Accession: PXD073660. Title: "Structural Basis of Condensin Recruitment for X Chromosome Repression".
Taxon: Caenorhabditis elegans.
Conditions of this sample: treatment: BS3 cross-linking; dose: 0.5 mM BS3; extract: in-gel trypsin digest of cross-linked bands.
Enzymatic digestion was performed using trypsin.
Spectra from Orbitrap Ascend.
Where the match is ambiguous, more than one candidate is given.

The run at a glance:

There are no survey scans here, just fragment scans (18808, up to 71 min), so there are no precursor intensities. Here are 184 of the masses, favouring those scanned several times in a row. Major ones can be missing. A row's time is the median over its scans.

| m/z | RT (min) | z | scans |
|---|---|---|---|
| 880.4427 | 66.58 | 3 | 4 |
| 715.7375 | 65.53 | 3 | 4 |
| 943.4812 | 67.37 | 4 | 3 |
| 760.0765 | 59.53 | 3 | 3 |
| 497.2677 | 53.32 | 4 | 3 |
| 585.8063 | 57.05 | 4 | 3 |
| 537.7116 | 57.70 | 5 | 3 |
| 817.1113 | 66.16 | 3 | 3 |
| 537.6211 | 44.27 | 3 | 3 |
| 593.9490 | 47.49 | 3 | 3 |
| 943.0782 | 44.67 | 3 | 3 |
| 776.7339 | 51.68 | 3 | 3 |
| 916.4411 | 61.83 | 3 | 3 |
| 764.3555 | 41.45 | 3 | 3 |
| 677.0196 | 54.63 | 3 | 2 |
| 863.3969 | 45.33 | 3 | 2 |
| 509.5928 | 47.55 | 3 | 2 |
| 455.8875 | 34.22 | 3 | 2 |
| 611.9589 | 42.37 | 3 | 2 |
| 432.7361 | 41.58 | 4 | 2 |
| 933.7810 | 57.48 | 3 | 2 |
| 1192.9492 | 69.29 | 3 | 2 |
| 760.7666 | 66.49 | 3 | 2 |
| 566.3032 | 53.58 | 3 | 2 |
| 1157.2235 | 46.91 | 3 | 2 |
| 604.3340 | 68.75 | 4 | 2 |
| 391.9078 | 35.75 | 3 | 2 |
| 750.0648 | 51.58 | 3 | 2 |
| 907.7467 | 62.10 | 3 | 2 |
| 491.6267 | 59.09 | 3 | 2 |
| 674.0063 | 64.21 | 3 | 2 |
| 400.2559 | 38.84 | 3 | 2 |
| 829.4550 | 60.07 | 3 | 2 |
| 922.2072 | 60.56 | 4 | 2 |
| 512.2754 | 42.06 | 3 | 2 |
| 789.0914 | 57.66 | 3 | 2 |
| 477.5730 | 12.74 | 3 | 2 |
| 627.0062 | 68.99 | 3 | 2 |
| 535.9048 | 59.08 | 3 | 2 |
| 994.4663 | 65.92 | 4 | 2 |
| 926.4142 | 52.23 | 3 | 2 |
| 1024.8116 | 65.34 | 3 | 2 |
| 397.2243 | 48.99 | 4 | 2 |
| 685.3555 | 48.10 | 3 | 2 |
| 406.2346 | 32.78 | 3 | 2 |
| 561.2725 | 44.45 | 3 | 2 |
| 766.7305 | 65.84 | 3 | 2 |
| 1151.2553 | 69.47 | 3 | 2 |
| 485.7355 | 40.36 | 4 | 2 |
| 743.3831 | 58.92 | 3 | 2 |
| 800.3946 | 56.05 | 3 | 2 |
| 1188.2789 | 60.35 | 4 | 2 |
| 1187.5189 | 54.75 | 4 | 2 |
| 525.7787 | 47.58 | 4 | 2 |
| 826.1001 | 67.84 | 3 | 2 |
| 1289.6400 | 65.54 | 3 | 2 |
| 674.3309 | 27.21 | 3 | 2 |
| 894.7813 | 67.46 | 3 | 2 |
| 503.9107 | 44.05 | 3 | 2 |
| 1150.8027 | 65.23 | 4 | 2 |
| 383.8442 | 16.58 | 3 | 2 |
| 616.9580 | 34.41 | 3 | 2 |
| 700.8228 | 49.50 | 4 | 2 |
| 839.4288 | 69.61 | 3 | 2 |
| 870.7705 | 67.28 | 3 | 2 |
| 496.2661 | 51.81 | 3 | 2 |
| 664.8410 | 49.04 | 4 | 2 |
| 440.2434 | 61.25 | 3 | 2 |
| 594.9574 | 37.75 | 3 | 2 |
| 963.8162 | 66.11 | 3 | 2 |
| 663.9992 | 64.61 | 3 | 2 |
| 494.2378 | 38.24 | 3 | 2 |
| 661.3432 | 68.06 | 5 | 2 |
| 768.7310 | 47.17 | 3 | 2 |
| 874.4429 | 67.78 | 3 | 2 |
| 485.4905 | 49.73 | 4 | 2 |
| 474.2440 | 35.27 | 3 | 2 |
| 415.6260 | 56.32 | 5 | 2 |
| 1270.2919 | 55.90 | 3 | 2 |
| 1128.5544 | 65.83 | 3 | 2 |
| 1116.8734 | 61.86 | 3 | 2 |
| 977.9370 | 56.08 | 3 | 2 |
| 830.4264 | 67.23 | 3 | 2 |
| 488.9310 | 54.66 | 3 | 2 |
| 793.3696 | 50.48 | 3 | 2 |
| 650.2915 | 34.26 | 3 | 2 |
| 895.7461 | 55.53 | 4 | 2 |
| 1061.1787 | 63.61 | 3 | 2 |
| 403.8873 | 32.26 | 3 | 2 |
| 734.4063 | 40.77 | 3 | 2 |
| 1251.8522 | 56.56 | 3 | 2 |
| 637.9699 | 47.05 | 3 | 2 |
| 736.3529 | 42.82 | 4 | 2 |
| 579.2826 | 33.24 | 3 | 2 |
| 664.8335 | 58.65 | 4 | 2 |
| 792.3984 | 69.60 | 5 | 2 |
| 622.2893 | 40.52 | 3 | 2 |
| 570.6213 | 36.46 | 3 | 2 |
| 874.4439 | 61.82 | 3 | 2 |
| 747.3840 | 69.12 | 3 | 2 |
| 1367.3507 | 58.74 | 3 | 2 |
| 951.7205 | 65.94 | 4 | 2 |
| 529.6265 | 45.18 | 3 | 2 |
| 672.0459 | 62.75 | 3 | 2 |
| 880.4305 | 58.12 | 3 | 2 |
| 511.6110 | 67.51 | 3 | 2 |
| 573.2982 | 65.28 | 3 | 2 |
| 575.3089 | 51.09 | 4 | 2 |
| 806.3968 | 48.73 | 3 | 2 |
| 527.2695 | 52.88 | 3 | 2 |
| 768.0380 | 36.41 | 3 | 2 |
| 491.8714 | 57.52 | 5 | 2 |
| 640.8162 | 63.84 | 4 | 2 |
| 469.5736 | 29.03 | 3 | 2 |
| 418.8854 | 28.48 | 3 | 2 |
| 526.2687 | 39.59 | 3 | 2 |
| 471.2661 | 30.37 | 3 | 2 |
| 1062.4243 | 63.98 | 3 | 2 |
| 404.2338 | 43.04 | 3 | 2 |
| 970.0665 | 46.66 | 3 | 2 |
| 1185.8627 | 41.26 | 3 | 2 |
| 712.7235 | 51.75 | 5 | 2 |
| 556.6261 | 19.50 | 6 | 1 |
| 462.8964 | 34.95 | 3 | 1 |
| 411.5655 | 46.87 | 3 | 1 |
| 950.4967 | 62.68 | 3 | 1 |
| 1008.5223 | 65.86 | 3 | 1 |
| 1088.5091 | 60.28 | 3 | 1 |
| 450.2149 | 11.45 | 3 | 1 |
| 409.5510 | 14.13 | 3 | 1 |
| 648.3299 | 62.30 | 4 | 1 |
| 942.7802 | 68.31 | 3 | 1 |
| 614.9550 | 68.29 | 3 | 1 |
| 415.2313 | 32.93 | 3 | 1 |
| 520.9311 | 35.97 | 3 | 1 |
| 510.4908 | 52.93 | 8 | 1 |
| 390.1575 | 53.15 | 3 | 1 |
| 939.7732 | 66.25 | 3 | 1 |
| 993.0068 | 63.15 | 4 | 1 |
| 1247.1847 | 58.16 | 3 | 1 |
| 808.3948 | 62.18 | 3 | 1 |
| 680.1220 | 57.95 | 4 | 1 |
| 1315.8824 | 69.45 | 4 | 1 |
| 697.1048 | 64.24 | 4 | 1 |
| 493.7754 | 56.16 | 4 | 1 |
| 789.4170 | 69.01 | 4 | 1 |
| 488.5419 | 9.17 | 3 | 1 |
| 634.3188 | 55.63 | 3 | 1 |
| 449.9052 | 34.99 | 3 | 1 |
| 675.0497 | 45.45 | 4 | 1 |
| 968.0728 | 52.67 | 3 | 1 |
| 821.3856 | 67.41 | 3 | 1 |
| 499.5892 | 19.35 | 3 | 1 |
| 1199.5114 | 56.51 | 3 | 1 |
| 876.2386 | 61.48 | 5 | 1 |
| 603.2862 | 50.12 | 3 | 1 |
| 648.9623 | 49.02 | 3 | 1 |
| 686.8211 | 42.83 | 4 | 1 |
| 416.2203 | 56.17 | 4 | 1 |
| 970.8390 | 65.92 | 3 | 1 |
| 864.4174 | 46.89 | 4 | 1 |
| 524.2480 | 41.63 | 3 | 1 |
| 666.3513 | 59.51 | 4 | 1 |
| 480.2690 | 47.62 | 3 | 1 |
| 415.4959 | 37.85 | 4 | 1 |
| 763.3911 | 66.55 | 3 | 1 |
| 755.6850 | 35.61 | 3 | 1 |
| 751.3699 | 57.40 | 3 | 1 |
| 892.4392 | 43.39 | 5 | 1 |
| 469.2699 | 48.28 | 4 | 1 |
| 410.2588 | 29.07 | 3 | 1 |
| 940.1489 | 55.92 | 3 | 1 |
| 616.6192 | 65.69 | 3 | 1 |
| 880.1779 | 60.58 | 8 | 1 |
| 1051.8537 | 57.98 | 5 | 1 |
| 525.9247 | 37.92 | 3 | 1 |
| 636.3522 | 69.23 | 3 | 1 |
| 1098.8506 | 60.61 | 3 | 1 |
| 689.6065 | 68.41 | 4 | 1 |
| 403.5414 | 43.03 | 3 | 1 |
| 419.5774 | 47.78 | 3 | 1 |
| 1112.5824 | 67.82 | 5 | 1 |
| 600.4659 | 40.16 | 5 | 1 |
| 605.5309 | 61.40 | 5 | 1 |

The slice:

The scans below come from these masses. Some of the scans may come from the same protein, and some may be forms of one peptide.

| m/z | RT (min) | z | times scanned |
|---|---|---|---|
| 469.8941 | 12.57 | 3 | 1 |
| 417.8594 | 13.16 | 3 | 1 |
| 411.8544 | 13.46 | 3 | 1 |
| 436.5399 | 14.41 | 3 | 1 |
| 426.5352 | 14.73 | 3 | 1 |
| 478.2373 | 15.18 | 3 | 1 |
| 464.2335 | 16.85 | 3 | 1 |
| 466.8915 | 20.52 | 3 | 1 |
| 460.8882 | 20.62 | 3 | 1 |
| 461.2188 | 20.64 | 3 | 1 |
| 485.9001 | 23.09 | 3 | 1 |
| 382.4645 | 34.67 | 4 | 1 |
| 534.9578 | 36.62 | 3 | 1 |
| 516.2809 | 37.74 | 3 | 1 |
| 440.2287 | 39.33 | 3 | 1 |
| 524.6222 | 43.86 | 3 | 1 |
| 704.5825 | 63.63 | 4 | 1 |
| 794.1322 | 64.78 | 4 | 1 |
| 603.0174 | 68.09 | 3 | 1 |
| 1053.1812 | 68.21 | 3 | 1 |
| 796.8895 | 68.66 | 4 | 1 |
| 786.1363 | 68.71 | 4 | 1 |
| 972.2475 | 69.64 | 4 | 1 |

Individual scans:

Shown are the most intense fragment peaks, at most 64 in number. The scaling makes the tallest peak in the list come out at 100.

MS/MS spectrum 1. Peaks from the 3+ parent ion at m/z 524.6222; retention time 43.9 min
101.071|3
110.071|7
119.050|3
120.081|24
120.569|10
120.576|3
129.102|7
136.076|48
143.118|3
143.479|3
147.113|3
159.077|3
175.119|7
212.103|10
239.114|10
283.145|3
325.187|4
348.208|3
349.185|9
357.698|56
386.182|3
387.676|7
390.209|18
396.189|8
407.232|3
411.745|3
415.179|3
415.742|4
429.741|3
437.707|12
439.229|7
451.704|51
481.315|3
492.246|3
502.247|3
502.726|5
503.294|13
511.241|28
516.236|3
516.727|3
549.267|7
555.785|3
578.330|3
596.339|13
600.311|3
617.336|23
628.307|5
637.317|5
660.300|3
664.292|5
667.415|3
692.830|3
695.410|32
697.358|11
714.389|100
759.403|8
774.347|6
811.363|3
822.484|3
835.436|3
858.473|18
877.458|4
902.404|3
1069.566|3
Leading candidate: [Delta:H(2)C(2)]-VKNLDVYPNISQR [55%]
Source protein: Condensin complex subunit capg-1 (capg-1, G5EFJ4), if the peptide is right
Fragment matches: 101.07: Imm-Q, 136.08: Imm-Y, 175.12: y1, 212.10: PN internal, 325.19: PNI internal, 348.21: b6²⁺, 349.19: y6-NH3²⁺, 357.70: y6²⁺, 390.21: y3, 429.74: b7²⁺, 439.23: y7²⁺, 481.32: b4, 503.29: y4, 578.33: b5-H2O, 596.34: b5, 600.31: y5-NH3, 617.34: y5, 667.42: a6, 695.41: b6, 697.36: y6-NH3, 714.39: y6, 858.47: b7, 877.46: y7, 1069.57: b9

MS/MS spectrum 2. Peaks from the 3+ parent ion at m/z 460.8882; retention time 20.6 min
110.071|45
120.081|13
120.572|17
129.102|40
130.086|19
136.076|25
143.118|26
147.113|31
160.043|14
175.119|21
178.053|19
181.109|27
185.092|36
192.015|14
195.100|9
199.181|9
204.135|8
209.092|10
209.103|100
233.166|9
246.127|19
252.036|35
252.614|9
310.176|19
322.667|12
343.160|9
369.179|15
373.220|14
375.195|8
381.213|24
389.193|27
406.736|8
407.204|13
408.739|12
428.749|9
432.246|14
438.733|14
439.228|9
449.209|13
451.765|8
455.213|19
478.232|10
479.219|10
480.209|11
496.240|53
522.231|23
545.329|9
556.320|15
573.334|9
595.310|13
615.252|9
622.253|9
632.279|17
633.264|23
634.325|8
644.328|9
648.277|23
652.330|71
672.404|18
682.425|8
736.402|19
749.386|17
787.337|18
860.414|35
Leading candidate: HAPTD[Dehydrated]QPGVDAYK [55%]; or HAPT[Dehydrated]DQPGVDAYK [30%]
Source protein: Condensin complex subunit capg-1 (capg-1, G5EFJ4)
Fragment matches under the best match: 110.07: Imm-H, 129.10: y1-H2O, 130.09: y1-NH3, 136.08: Imm-Y, 147.11: y1, 181.11: a2, 195.10: b4-H2O²⁺, 209.10: b2, 252.61: b5²⁺, 310.18: y2, 343.16: GVDA internal, 369.18: PGVD internal, 375.20: y7²⁺, 381.21: y3, 389.19: b4-H2O, 407.20: b4, 439.23: y8²⁺, 455.21: precursor-NH3³⁺, 478.23: y4-H2O, 479.22: y4-NH3, 496.24: y4, 595.31: y5, 615.25: b6-NH3, 632.28: b6, 634.33: y6-H2O, 652.33: y6, 749.39: y7, 860.41: y8-NH3

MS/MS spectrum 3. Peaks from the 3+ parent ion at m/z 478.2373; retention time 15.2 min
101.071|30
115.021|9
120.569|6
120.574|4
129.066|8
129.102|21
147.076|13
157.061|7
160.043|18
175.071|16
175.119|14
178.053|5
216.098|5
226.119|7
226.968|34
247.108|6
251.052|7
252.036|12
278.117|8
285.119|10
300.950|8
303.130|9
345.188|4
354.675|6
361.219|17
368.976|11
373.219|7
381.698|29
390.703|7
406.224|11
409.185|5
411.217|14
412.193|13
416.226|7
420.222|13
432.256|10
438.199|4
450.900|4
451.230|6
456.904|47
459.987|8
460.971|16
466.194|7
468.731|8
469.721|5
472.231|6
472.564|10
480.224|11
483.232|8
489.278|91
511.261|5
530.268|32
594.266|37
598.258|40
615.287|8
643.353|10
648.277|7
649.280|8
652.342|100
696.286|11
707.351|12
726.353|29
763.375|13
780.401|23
Leading candidate: [Delta:H(2)C(2)]-RNDADKINAM[Oxidation]SR [80%]
Source protein: Condensin complex subunit capg-1 (capg-1, G5EFJ4), if the peptide is right
Fragment matches: 175.12: y1, 345.19: y3-CH4SO, 354.68: b6-H2O²⁺, 409.19: y3, 411.22: b7-H2O²⁺, 412.19: b3, 416.23: y4-CH4SO, 420.22: b7²⁺, 456.90: precursor-CH4SO³⁺, 468.73: b8-NH3²⁺, 472.23: precursor-H2O³⁺, 472.56: precursor-NH3³⁺, 480.22: y4, 483.23: b4, 511.26: y9²⁺, 530.27: y5-CH4SO, 594.27: y5, 598.26: b5, 643.35: y6-CH4SO, 707.35: y6, 726.35: b6

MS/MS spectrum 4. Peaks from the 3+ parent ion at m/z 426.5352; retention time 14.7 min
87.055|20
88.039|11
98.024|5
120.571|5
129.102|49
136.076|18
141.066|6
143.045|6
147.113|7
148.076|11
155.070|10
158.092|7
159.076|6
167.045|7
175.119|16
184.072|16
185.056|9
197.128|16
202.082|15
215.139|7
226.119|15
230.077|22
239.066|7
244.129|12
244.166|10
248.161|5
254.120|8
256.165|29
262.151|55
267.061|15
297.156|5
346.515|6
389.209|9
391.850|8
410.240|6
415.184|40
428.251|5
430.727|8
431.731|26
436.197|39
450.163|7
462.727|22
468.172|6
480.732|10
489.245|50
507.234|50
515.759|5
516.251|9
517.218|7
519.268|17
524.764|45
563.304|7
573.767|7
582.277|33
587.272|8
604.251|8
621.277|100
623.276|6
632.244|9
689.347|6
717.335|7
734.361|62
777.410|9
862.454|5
Leading candidate: no peptide assigned

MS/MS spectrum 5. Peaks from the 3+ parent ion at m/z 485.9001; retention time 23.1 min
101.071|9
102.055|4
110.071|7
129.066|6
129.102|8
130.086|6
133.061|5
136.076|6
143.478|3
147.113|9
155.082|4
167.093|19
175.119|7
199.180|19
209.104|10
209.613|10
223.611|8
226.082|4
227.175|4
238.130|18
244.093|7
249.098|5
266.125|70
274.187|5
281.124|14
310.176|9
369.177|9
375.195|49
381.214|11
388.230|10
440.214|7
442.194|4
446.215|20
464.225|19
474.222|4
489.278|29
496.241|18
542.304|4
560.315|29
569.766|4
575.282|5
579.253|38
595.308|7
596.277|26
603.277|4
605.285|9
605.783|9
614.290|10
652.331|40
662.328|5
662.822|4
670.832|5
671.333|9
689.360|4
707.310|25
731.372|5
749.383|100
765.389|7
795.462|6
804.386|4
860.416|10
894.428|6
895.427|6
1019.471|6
Leading candidate: [Carbamidomethyl]-HAPTDQPGVDAYK [40%]; or H[Carbamidomethyl]APTDQPGVDAYK [30%]
Source protein: Condensin complex subunit capg-1 (capg-1, G5EFJ4), if the peptide is right
Fragment matches under the best match: 101.07: Imm-Q, 110.07: Imm-H, 129.10: y1-H2O, 130.09: y1-NH3, 136.08: Imm-Y, 147.11: y1, 155.08: PG internal, 167.09: a1, 223.61: b4-H2O²⁺, 238.13: a2, 244.09: DQ internal, 266.13: b2, 281.12: b5-H2O²⁺, 310.18: y2, 369.18: PGVD internal, 375.20: y7²⁺, 381.21: y3, 440.21: PGVDA internal, 442.19: PTDQ internal, 446.22: b4-H2O, 464.23: b4, 496.24: y4, 579.25: b5, 595.31: y5, 603.28: PGVDAY internal, 652.33: y6, 707.31: b6, 731.37: y7-H2O, 749.38: y7, 860.42: y8-NH3

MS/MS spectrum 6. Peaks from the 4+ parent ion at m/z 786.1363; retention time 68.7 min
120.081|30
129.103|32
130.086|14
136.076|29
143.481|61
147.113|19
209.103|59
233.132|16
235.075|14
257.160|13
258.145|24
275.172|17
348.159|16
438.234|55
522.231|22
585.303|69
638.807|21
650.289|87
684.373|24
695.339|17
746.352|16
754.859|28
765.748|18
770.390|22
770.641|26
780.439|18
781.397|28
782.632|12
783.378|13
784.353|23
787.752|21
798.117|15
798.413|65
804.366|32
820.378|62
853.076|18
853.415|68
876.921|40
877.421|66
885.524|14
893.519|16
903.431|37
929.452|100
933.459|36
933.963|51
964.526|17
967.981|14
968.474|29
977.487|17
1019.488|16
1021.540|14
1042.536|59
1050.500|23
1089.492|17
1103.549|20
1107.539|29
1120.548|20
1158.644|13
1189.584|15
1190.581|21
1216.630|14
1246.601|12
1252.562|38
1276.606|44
Leading candidate: HAPTDQPGVDAYKQMLISM[Oxidation]LMNVFYQK [99%]
Source protein: Condensin complex subunit capg-1 (capg-1, G5EFJ4)
Fragment matches: 120.08: Imm-F, 129.10: y1-H2O, 130.09: y1-NH3, 136.08: Imm-Y, 147.11: y1, 209.10: b2, 235.08: SM[Oxidation] internal, 257.16: y2-H2O, 258.15: y2-NH3, 275.17: y2, 348.16: ISM[Oxidation] internal, 438.23: y3, 522.23: b5, 585.30: y4, 638.81: y10²⁺, 650.29: b6, 684.37: y5, 695.34: y11²⁺, 746.35: b14-NH3²⁺, 754.86: b14²⁺, 781.40: y6-NH3, 798.41: y6, 804.37: b8, 820.38: b15²⁺, 853.08: b23³⁺, 876.92: b16²⁺, 877.42: b16²⁺+i, 903.43: b9, 929.45: y7, 933.46: b17²⁺, 933.96: b17²⁺+i, 967.98: b18-H2O²⁺, 968.47: b18-NH3²⁺, 1042.54: y8, 1050.50: b19²⁺, 1089.49: b11, 1189.58: y9, 1190.58: y9+i, 1252.56: b12, 1276.61: y10

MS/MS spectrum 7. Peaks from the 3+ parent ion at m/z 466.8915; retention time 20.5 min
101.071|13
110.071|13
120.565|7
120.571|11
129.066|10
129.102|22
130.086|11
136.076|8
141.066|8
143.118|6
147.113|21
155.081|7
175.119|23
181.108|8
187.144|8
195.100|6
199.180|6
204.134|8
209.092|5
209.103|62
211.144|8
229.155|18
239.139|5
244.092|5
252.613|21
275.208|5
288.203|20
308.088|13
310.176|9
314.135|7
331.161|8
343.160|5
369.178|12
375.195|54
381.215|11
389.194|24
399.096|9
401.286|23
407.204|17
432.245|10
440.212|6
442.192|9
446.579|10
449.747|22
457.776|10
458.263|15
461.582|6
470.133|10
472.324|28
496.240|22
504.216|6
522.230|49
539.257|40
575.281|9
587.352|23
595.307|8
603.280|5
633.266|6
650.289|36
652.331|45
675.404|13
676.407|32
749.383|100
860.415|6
Against scan 6, this peptide measures about 1742.86 Da lighter. Recurring here: scan 6's b2, b5, b6 and y1.
Leading candidate: HAPTDQPGVDAYK [99%]
Source protein: Condensin complex subunit capg-1 (capg-1, G5EFJ4)
Fragment matches: 101.07: Imm-Q, 110.07: Imm-H, 129.10: y1-H2O, 130.09: y1-NH3, 136.08: Imm-Y, 147.11: y1, 155.08: PG internal, 181.11: a2, 195.10: b4-H2O²⁺, 209.10: b2, 244.09: DQ internal, 252.61: b5-H2O²⁺, 310.18: y2, 314.14: PTD internal, 343.16: GVDA internal, 369.18: PGVD internal, 375.20: y7²⁺, 381.22: y3, 389.19: b4-H2O, 407.20: b4, 440.21: PGVDA internal, 442.19: PTDQ internal, 496.24: y4, 504.22: b5-H2O, 522.23: b5, 595.31: y5, 603.28: PGVDAY internal, 633.27: b6-NH3, 650.29: b6, 652.33: y6, 749.38: y7, 860.42: y8-NH3

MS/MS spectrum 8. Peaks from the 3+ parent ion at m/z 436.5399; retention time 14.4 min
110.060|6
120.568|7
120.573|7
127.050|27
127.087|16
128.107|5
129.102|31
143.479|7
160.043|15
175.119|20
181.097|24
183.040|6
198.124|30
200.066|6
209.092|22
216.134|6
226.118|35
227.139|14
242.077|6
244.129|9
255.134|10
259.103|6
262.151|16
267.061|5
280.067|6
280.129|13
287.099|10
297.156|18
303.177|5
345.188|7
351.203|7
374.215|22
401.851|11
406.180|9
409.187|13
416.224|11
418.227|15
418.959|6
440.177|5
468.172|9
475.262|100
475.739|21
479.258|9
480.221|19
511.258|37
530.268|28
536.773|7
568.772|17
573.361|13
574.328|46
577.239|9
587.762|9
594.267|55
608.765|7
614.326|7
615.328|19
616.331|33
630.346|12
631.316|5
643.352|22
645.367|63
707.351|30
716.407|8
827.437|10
Leading candidate: [Carbamidomethyl]-NDADKINAM[Oxidation]SR [85%]
Source protein: Condensin complex subunit capg-1 (capg-1, G5EFJ4)
Fragment matches: 175.12: y1, 259.10: a2, 262.15: y2, 287.10: b2, 345.19: y3-CH4SO, 406.18: b7-NH3²⁺, 409.19: y3, 416.22: y4-CH4SO, 418.23: y7²⁺, 475.74: y8²⁺, 479.26: y9-CH4SO²⁺, 480.22: y4, 511.26: y9²⁺, 530.27: y5-CH4SO, 536.77: y10-CH4SO²⁺, 568.77: y10²⁺, 577.24: y5-NH3, 594.27: y5, 643.35: y6-CH4SO, 707.35: y6

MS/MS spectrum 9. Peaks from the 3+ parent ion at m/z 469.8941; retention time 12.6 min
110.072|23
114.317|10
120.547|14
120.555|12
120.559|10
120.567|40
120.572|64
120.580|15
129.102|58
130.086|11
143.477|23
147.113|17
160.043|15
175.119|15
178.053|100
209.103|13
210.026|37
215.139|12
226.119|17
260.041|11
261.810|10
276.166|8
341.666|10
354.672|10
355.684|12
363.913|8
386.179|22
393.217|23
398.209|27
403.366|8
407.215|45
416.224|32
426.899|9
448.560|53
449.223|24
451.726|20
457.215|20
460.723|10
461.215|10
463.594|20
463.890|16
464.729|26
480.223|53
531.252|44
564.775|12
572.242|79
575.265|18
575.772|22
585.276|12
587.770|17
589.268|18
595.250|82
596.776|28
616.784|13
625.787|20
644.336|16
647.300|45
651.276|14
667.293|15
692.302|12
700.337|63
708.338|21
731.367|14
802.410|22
Leading candidate: RNDADKIN[Deamidated]AM[Oxidation]SR [99%]
Source protein: Condensin complex subunit capg-1 (capg-1, G5EFJ4)
Fragment matches: 175.12: y1, 341.67: b6-H2O²⁺, 354.67: y6²⁺, 386.18: b3, 398.21: b7-H2O²⁺, 407.22: b7²⁺, 416.22: y4-CH4SO, 448.56: precursor-CH4SO³⁺, 457.22: b4, 463.89: precursor-H2O³⁺, 464.73: b8²⁺, 480.22: y4, 531.25: y5-CH4SO, 572.24: b5, 595.25: y5, 644.34: y6-CH4SO, 700.34: b6, 708.34: y6

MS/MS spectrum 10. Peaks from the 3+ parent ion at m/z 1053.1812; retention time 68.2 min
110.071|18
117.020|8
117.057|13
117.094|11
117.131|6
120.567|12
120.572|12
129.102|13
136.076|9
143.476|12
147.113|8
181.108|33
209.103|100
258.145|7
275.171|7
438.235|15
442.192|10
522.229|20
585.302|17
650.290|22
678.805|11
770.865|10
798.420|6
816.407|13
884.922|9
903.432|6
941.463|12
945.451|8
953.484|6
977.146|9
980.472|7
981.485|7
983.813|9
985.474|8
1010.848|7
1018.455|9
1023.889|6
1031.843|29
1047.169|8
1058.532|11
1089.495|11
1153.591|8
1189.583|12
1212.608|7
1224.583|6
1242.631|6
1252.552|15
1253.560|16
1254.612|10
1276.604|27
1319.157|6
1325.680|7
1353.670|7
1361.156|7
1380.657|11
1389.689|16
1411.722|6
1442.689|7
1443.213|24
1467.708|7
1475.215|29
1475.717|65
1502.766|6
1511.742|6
Against scan 6, this peptide measures about 16.01 Da heavier. Shared peaks include that scan's b12, y1, y2, y3, y4, y6, y9 and y10. Moved by the same mass, divided by the ion's charge: that scan's b16²⁺ to 884.92, b17²⁺ to 941.46, y7 to 945.45, y8 to 1058.53.
Leading candidate: HAPTDQPGVDAYKQM[Oxidation]LISMLM[Oxidation]NVFYQK [99%]
Source protein: Condensin complex subunit capg-1 (capg-1, G5EFJ4)
Fragment matches: 110.07: Imm-H, 129.10: y1-H2O, 136.08: Imm-Y, 147.11: y1, 181.11: a2, 209.10: b2, 258.15: y2-NH3, 275.17: y2, 438.24: y3, 442.19: PTDQ internal, 522.23: b5, 585.30: y4, 650.29: b6, 798.42: y6, 816.41: y13-H2O²⁺, 884.92: b16²⁺, 903.43: b9, 941.46: b17²⁺, 945.45: y7, 953.48: y15²⁺, 983.81: y25³⁺, 1018.46: b10, 1031.84: precursor-CH4SO³⁺, 1047.17: precursor-H2O³⁺, 1058.53: y8, 1089.50: b11, 1189.58: y9, 1212.61: y10-CH4SO, 1252.55: b12, 1253.56: b12+i, 1254.61: y21²⁺, 1276.60: y10, 1380.66: b13, 1389.69: y11, 1443.21: y25-CH4SO²⁺, 1475.22: y25²⁺, 1475.72: y25²⁺+i, 1502.77: y12

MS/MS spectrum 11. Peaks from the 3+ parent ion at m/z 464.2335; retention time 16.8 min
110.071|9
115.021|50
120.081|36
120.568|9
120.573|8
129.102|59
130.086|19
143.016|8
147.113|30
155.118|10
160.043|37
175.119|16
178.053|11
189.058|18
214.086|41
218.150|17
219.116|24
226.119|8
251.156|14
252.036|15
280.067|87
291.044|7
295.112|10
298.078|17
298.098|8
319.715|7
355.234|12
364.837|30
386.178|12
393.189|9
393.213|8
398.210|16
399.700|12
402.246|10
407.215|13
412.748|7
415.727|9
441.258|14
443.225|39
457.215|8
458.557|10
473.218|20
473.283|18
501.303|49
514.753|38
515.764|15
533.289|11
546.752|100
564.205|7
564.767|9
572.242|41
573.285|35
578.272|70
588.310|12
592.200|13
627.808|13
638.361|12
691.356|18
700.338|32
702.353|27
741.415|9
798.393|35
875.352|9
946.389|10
Against scan 9, this peptide measures about 16.98 Da lighter. Recurring here: scan 9's b3, b4, b5, b6, b7²⁺ and y1. Moved by the same mass: that scan's y5 to 578.27, y6 to 691.36.
Leading candidate: RNDADKINAMSR [99%]
Source protein: Condensin complex subunit capg-1 (capg-1, G5EFJ4)
Fragment matches: 175.12: y1, 386.18: b3, 393.19: y3, 398.21: b7-H2O²⁺, 407.22: b7²⁺, 457.22: b4, 458.56: precursor-NH3³⁺, 572.24: b5, 578.27: y5, 691.36: y6, 700.34: b6

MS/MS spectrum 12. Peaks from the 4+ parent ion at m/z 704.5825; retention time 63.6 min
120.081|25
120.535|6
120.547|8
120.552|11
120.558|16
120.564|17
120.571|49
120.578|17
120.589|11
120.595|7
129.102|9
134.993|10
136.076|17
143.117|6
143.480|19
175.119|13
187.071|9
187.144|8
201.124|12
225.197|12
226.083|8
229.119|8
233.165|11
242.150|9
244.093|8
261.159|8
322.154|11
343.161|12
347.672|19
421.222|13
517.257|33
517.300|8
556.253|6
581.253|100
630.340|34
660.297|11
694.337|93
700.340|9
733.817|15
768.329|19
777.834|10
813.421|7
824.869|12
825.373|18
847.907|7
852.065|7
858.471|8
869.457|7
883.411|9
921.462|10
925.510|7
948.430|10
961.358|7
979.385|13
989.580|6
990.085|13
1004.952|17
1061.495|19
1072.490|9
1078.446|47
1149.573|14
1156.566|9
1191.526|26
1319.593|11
Leading candidate: ADYEDHTFVLQM[Oxidation]SIVENIIC[Carbamidomethyl]VM[Oxidation]R [99%]
Source protein: Condensin complex subunit capg-1 (capg-1, G5EFJ4)
Fragment matches: 120.08: Imm-F, 136.08: Imm-Y, 175.12: y1, 187.07: b2, 201.12: SI internal, 226.08: EN-H2O internal, 229.12: VE internal, 242.15: LQ internal, 244.09: EN internal, 322.15: y2, 343.16: VEN internal, 347.67: y5²⁺, 421.22: y3, 517.26: y4-CH4SO, 581.25: y4, 630.34: y5-CH4SO, 660.30: b11²⁺, 694.34: y5, 733.82: b12²⁺, 768.33: b13-H2O²⁺, 824.87: b14-H2O²⁺, 825.37: b14-H2O²⁺+i, 883.41: b15²⁺, 921.46: y7, 961.36: b8-H2O, 979.39: b8, 1004.95: b17²⁺, 1061.50: b18²⁺, 1078.45: b9, 1149.57: y9, 1191.53: b10, 1319.59: b11

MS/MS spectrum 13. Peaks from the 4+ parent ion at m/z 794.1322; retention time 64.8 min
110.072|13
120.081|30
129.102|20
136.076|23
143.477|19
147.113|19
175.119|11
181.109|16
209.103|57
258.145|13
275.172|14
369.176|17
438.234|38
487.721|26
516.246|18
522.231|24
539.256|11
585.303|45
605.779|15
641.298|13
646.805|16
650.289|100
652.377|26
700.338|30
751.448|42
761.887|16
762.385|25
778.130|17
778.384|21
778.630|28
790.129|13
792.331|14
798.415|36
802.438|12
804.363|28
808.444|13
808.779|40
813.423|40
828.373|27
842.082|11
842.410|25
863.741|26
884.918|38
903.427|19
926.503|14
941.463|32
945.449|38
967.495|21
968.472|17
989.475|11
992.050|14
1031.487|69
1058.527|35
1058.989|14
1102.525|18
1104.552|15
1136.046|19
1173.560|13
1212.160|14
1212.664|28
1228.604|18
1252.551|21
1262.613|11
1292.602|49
Relative to scan 10, the neutral mass is about 15.98 Da heavier. Shared peaks include that scan's b12, b16²⁺, b17²⁺, y1, y2, y3, y4 and y6. Shifted by that mass, divided by the ion's charge: scan 10's y10 to 1292.60, y21²⁺ to 1262.61.
Leading candidate: HAPTDQPGVDAYKQM[Oxidation]LISM[Dioxidation]LMNVFYQK [60%]; or HAPTDQPGVDAYKQM[Oxidation]LISMLM[Dioxidation]NVFYQK [30%]
Source protein: Condensin complex subunit capg-1 (capg-1, G5EFJ4)
Fragment matches under the best match: 110.07: Imm-H, 120.08: Imm-F, 129.10: y1-H2O, 136.08: Imm-Y, 147.11: y1, 181.11: a2, 209.10: b2, 258.15: y2-NH3, 275.17: y2, 369.18: PGVD internal, 438.23: y3, 522.23: b5, 585.30: y4, 646.81: y10²⁺, 650.29: b6, 778.13: precursor-CH4SO⁴⁺, 778.38: precursor-CH4SO⁴⁺+i, 778.63: precursor-CH4SO⁴⁺+2i, 798.42: y6, 804.36: b8, 828.37: b15²⁺, 842.08: y21³⁺, 842.41: y21³⁺+i, 863.74: b23³⁺, 884.92: b16²⁺, 903.43: b9, 941.46: b17²⁺, 1136.05: y18²⁺, 1252.55: b12, 1262.61: y21²⁺, 1292.60: y10

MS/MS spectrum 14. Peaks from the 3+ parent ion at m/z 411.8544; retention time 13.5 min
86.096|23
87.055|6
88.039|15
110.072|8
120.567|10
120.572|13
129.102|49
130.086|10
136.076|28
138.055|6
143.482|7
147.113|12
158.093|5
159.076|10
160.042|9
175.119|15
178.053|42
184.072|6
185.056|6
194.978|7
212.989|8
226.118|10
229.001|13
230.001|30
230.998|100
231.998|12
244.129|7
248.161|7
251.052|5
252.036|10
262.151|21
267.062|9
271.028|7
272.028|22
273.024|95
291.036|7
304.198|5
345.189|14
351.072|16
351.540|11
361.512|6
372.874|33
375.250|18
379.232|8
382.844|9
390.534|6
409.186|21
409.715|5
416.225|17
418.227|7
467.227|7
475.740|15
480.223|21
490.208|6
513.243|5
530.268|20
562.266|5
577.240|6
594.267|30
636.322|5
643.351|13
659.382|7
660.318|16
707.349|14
Relative to scan 8, this peptide measures about 74.06 Da lighter. The peaks in common include that scan's y1, y2, y3, y4, y5, y6, y7²⁺ and y8²⁺.
Leading candidate: N[Ammonia-loss]DADKINAM[Oxidation]SR [70%]
Source protein: Condensin complex subunit capg-1 (capg-1, G5EFJ4), if the peptide is right
Fragment matches: 86.10: Imm-L/I, 87.06: Imm-N, 88.04: Imm-D, 158.09: y1-NH3, 175.12: y1, 185.06: a2, 262.15: y2, 267.06: b3-NH3, 345.19: y3-CH4SO, 409.19: y3, 409.72: y7-NH3²⁺, 416.23: y4-CH4SO, 418.23: y7²⁺, 467.23: y8-NH3²⁺, 475.74: y8²⁺, 480.22: y4, 530.27: y5-CH4SO, 577.24: y5-NH3, 594.27: y5, 643.35: y6-CH4SO, 707.35: y6

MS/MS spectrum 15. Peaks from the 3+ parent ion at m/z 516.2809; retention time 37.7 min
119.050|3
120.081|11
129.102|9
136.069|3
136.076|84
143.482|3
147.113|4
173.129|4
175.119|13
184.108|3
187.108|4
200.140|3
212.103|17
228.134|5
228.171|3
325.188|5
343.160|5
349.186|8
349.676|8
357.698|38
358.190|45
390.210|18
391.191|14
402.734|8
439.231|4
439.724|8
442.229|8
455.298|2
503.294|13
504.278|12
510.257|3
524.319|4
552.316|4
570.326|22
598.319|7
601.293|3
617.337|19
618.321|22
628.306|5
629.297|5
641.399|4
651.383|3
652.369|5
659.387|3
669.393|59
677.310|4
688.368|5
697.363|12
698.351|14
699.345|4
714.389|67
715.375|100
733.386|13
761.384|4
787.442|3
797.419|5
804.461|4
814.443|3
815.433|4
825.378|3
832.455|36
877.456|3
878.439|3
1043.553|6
Leading candidate: VKNLDVYPNISQ[Deamidated]R [80%]; or VKNLDVYPN[Deamidated]ISQR [10%]
Source protein: Condensin complex subunit capg-1 (capg-1, G5EFJ4)
Fragment matches under the best match: 136.08: Imm-Y, 175.12: y1, 184.11: PN-CO internal, 200.14: NL-CO internal, 212.10: PN internal, 228.13: NL internal, 228.17: b2, 325.19: b3-NH3, 343.16: NLD internal, 349.19: y6-H2O²⁺, 349.68: y6-NH3²⁺, 358.19: y6²⁺, 391.19: y3, 439.72: y7²⁺, 442.23: NLDV internal, 455.30: b4, 504.28: y4, 552.32: b5-H2O, 570.33: b5, 601.29: y5-NH3, 618.32: y5, 641.40: a6, 651.38: b6-H2O, 652.37: b6-NH3, 669.39: b6, 697.36: y6-H2O, 698.35: y6-NH3, 715.38: y6, 804.46: a7, 814.44: b7-H2O, 815.43: b7-NH3, 832.46: b7, 878.44: y7, 1043.55: b9

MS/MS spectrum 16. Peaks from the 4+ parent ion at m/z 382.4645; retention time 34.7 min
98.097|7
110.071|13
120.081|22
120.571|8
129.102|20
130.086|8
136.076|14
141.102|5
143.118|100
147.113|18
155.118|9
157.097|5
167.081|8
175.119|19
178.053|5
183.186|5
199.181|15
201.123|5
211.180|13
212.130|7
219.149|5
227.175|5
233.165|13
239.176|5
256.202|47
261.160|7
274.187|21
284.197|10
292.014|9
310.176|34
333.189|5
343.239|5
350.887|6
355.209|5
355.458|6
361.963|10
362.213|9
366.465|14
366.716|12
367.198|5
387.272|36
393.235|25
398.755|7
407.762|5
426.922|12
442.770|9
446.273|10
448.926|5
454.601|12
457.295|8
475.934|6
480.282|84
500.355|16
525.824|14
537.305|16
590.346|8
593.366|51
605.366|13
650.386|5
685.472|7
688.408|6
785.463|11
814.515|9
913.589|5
Leading candidate: TM[Oxidation]VEHVEK[Carbamidomethyl]ILVR [90%]
Source protein: Condensin complex subunit capg-1 (capg-1, G5EFJ4)
Fragment matches: 110.07: Imm-H, 175.12: y1, 274.19: y2, 343.24: y5²⁺, 350.89: y8³⁺, 366.47: precursor-CH4SO⁴⁺, 366.72: precursor-CH4SO⁴⁺+i, 387.27: y3, 398.76: y6-H2O²⁺, 407.76: y6²⁺, 426.92: y10³⁺, 457.30: y7²⁺, 475.93: y11³⁺, 500.36: y4, 525.82: y8²⁺, 590.35: y9²⁺, 685.47: y5, 814.52: y6, 913.59: y7

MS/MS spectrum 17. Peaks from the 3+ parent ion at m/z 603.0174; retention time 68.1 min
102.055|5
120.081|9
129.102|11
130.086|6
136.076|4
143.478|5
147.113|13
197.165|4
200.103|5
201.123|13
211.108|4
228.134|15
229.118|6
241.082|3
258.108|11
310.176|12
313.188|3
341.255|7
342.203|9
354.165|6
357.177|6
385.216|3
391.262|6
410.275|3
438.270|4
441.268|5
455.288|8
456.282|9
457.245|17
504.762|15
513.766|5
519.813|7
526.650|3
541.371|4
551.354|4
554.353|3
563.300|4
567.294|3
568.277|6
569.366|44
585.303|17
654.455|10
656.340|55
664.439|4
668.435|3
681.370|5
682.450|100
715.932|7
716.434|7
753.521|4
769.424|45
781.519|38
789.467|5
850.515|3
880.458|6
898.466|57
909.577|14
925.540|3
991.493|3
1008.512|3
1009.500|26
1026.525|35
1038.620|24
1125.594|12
Leading candidate: KVIDLIVQELAQFYK [99%]
Source protein: Condensin complex subunit capg-1 (capg-1, G5EFJ4)
Fragment matches: 102.06: Imm-E, 120.08: Imm-F, 129.10: y1-H2O, 130.09: y1-NH3, 136.08: Imm-Y, 147.11: y1, 200.10: AQ internal, 201.12: ID-CO internal, 228.13: VQ internal, 229.12: ID internal, 258.11: QE internal, 310.18: y2, 313.19: LAQ internal, 341.26: b3, 342.20: IDL internal, 357.18: VQE internal, 385.22: y6²⁺, 391.26: b7²⁺, 438.27: b4-H2O, 441.27: VIDL internal, 455.29: b8²⁺, 456.28: b4, 457.25: y3, 504.76: y8-H2O²⁺, 513.77: y8²⁺, 519.81: b9²⁺, 541.37: a5, 551.35: b5-H2O, 563.30: y9²⁺, 567.29: y4-H2O, 568.28: y4-NH3, 569.37: b5, 585.30: y4, 654.46: a6, 656.34: y5, 664.44: b6-H2O, 682.45: b6, 753.52: a7, 769.42: y6, 781.52: b7, 880.46: y7-H2O, 898.47: y7, 909.58: b8, 1008.51: y8-H2O, 1009.50: y8-NH3, 1026.53: y8, 1038.62: b9, 1125.59: y9

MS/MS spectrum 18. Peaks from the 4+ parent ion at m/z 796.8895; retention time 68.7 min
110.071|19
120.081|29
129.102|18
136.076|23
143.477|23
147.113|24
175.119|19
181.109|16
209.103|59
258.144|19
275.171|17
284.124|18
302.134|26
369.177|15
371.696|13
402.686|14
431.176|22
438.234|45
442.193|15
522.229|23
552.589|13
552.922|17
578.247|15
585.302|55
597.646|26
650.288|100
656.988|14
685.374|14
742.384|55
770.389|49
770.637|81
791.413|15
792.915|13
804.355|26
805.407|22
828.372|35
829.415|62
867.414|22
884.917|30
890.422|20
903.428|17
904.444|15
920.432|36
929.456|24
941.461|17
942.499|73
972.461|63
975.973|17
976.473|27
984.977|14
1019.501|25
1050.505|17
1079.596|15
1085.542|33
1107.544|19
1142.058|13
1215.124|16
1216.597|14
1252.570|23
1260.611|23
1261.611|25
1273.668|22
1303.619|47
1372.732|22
Leading candidate: not identified

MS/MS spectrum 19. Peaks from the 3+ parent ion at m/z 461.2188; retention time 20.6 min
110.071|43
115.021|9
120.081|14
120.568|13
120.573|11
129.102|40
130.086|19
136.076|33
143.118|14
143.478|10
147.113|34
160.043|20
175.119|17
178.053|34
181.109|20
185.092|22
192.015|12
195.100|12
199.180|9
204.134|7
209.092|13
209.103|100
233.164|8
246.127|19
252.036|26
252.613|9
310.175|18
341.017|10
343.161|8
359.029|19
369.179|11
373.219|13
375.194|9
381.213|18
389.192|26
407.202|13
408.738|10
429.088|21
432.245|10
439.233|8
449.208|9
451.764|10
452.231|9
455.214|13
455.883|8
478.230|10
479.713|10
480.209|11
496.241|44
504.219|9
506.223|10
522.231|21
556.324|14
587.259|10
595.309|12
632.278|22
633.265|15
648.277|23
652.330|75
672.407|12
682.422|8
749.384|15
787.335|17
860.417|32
Relative to scan 7, this peptide measures about 17.02 Da lighter. The peaks in common include scan 7's y1, y2, y3, y4, y5, y6, y7 and y7²⁺. Moved by the same mass: scan 7's b6 to 633.27.
Leading candidate: HAPTDQ[Ammonia-loss]PGVDAYK [75%]
Source protein: Condensin complex subunit capg-1 (capg-1, G5EFJ4), if the peptide is right
Fragment matches: 110.07: Imm-H, 129.10: y1-H2O, 130.09: y1-NH3, 136.08: Imm-Y, 147.11: y1, 181.11: a2, 195.10: b4-H2O²⁺, 209.09: Q[Ammonia-loss]P internal, 209.10: b2, 252.61: b5-H2O²⁺, 310.18: y2, 343.16: GVDA internal, 369.18: PGVD internal, 375.19: y7²⁺, 381.21: y3, 389.19: b4-H2O, 407.20: b4, 455.21: precursor-H2O³⁺, 478.23: y4-H2O, 479.71: y9-NH3²⁺, 496.24: y4, 504.22: b5-H2O, 522.23: b5, 595.31: y5, 633.27: b6, 652.33: y6, 749.38: y7, 787.34: b8, 860.42: y8

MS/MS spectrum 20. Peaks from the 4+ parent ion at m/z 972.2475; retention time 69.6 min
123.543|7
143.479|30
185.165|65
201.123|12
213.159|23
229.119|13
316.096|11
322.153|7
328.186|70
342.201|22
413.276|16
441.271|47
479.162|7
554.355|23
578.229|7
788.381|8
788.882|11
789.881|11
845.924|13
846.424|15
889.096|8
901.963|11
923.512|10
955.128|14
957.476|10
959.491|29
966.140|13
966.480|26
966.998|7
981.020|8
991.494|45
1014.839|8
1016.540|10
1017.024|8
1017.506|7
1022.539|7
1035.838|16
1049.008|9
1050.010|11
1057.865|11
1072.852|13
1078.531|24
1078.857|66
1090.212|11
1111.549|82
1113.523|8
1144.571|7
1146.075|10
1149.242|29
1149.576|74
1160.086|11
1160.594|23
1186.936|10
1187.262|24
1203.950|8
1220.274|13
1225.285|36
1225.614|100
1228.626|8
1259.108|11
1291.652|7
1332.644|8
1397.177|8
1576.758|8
Leading candidate: VIDLIVQELAQFYKEDPNALFTLFNDRIEEM[Oxidation]R [90%]
Source protein: Condensin complex subunit capg-1 (capg-1, G5EFJ4)
Fragment matches: 185.17: a2, 201.12: ID-CO internal, 213.16: b2, 229.12: ID internal, 322.15: y2, 328.19: b3, 342.20: IDL internal, 413.28: a4, 441.27: b4, 554.36: b5, 955.13: y23³⁺, 959.49: y16-CH4SO²⁺, 991.49: y16²⁺, 1035.84: y25³⁺, 1049.01: y17²⁺, 1078.53: y26³⁺, 1078.86: y26³⁺+i, 1111.55: y27³⁺, 1113.52: y18²⁺, 1149.24: y28³⁺, 1149.58: y28³⁺+i, 1186.94: y29³⁺, 1187.26: y29³⁺+i, 1225.29: y30³⁺, 1225.61: y30³⁺+i, 1259.11: y20²⁺, 1332.64: y21²⁺

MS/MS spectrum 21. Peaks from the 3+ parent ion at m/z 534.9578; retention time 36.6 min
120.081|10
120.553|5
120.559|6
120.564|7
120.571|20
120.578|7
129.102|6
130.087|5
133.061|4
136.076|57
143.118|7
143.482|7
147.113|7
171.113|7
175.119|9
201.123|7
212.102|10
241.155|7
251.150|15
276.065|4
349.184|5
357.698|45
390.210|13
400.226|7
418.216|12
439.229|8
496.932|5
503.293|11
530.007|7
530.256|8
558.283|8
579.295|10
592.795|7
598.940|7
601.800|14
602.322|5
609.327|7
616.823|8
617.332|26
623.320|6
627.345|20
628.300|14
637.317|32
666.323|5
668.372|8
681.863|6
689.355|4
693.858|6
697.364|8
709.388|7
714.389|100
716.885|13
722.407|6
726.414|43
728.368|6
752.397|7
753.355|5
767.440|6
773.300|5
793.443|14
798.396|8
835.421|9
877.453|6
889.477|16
Leading candidate: VK[Carbamidomethyl]NLDVYPNISQR [50%]; or VKNLD[Carbamidomethyl]VYPNISQR [20%]
Source protein: Condensin complex subunit capg-1 (capg-1, G5EFJ4), if the peptide is right
Fragment matches under the best match: 136.08: Imm-Y, 175.12: y1, 201.12: IS internal, 212.10: PN internal, 349.18: y6-NH3²⁺, 357.70: y6²⁺, 390.21: y3, 439.23: y7²⁺, 503.29: y4, 617.33: y5, 627.35: b5, 697.36: y6-NH3, 709.39: b6-NH3, 714.39: y6, 726.41: b6, 752.40: y12²⁺, 877.45: y7, 889.48: b7

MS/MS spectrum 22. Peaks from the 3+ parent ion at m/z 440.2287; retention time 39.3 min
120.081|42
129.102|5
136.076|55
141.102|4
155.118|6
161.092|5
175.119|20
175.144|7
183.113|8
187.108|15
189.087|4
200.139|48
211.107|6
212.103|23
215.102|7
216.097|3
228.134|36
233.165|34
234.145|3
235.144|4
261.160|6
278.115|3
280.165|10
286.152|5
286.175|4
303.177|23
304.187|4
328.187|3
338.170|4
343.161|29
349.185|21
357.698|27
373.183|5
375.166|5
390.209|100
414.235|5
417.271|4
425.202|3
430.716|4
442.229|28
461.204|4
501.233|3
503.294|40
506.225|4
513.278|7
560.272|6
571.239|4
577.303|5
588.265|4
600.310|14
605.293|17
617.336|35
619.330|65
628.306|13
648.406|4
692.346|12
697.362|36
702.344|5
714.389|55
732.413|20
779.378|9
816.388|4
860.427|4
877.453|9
Leading candidate: NLDVYPNISQR [99%]
Source protein: Condensin complex subunit capg-1 (capg-1, G5EFJ4)
Fragment matches: 136.08: Imm-Y, 175.12: y1, 187.11: DV-CO internal, 200.14: a2, 211.11: b2-NH3, 212.10: PN internal, 215.10: DV internal, 216.10: SQ internal, 228.13: b2, 286.15: y2-NH3, 303.18: y2, 328.19: LDV internal, 343.16: b3, 349.19: y6-NH3²⁺, 357.70: y6²⁺, 373.18: y3-NH3, 375.17: YPN internal, 390.21: y3, 414.24: a4, 425.20: b4-NH3, 430.72: y7-NH3²⁺, 442.23: b4, 503.29: y4, 588.27: b5-NH3, 600.31: y5-NH3, 605.29: b5, 617.34: y5, 697.36: y6-NH3, 702.34: b6, 714.39: y6, 816.39: b7, 860.43: y7-NH3, 877.45: y7

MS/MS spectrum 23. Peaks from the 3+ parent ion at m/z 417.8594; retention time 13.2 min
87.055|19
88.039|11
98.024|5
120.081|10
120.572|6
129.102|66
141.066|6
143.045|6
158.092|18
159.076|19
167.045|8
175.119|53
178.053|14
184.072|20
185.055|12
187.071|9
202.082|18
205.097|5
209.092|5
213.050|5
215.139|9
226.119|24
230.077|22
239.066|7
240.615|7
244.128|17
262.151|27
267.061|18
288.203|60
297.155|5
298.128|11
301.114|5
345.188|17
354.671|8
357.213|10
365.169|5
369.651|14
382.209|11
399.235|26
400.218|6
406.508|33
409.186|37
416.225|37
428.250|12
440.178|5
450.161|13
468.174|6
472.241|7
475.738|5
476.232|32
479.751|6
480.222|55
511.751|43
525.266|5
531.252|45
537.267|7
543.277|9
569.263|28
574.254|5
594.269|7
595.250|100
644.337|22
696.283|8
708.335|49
Compared with scan 8, this peptide measures about 56.04 Da lighter. Recurring here: that scan's y1, y2, y3 and y4.
Leading candidate: NDADKIN[Deamidated]AM[Oxidation]SR [99%]
Source protein: Condensin complex subunit capg-1 (capg-1, G5EFJ4)
Fragment matches: 87.06: a1, 88.04: Imm-D, 158.09: y1-NH3, 159.08: DA-CO internal, 175.12: y1, 187.07: DA internal, 202.08: a2, 205.10: y3²⁺, 213.05: b2-NH3, 230.08: b2, 240.62: y4²⁺, 244.13: DK internal, 262.15: y2, 298.13: y5²⁺, 301.11: b3, 345.19: y3-CH4SO, 354.67: y6²⁺, 357.21: DKI internal, 409.19: y3, 416.23: y4-CH4SO, 428.25: ADKI internal, 472.24: DKIN[Deamidated] internal, 476.23: y8²⁺, 479.75: y9-CH4SO²⁺, 480.22: y4, 511.75: y9²⁺, 531.25: y5-CH4SO, 537.27: y10-CH4SO²⁺, 569.26: y10²⁺, 595.25: y5, 644.34: y6-CH4SO, 708.34: y6

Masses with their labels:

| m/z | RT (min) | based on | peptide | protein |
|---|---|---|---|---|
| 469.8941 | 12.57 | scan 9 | RNDADKIN[Deamidated]AM[Oxidation]SR | capg-1 |
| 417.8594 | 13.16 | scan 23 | NDADKIN[Deamidated]AM[Oxidation]SR | capg-1 |
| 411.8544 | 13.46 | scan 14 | N[Ammonia-loss]DADKINAM[Oxidation]SR (uncertain) | capg-1, if the peptide is right |
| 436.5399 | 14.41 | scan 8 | [Carbamidomethyl]-NDADKINAM[Oxidation]SR | capg-1 |
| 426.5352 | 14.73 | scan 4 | no label | - |
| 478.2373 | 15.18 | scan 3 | [Delta:H(2)C(2)]-RNDADKINAM[Oxidation]SR (uncertain) | capg-1, if the peptide is right |
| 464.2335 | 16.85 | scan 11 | RNDADKINAMSR | capg-1 |
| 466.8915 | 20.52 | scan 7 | HAPTDQPGVDAYK | capg-1 |
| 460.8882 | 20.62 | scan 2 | HAPTD[Dehydrated]QPGVDAYK (site uncertain) | capg-1 |
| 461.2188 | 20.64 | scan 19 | HAPTDQ[Ammonia-loss]PGVDAYK (uncertain) | capg-1, if the peptide is right |
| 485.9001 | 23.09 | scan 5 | [Carbamidomethyl]-HAPTDQPGVDAYK (only a guess) | capg-1, if the peptide is right |
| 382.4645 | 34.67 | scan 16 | TM[Oxidation]VEHVEK[Carbamidomethyl]ILVR | capg-1 |
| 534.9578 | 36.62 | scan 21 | VK[Carbamidomethyl]NLDVYPNISQR (only a guess) | capg-1, if the peptide is right |
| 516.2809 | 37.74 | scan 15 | VKNLDVYPNISQ[Deamidated]R (site uncertain) | capg-1 |
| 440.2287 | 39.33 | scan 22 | NLDVYPNISQR | capg-1 |
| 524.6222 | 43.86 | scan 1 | [Delta:H(2)C(2)]-VKNLDVYPNISQR (uncertain) | capg-1, if the peptide is right |
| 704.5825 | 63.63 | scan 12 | ADYEDHTFVLQM[Oxidation]SIVENIIC[Carbamidomethyl]VM[Oxidation]R | capg-1 |
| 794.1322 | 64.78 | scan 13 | HAPTDQPGVDAYKQM[Oxidation]LISM[Dioxidation]LMNVFYQK (site uncertain) | capg-1 |
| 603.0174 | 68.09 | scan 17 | KVIDLIVQELAQFYK | capg-1 |
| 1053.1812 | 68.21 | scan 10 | HAPTDQPGVDAYKQM[Oxidation]LISMLM[Oxidation]NVFYQK | capg-1 |
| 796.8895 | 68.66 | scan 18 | no label | - |
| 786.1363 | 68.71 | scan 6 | HAPTDQPGVDAYKQMLISM[Oxidation]LMNVFYQK | capg-1 |
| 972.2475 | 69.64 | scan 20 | VIDLIVQELAQFYKEDPNALFTLFNDRIEEM[Oxidation]R | capg-1 |

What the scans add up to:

- Scans 2, 6, 7, 8, 9, 10, 11, 12, 13, 15, 16, 17, 20, 22 and 23: 10 peptides of Condensin complex subunit capg-1 (capg-1, G5EFJ4). These scans cover residues 518-529 and 536-643 of its 1153 residues. Scans 1, 3, 5, 14, 19 and 21 may belong here too.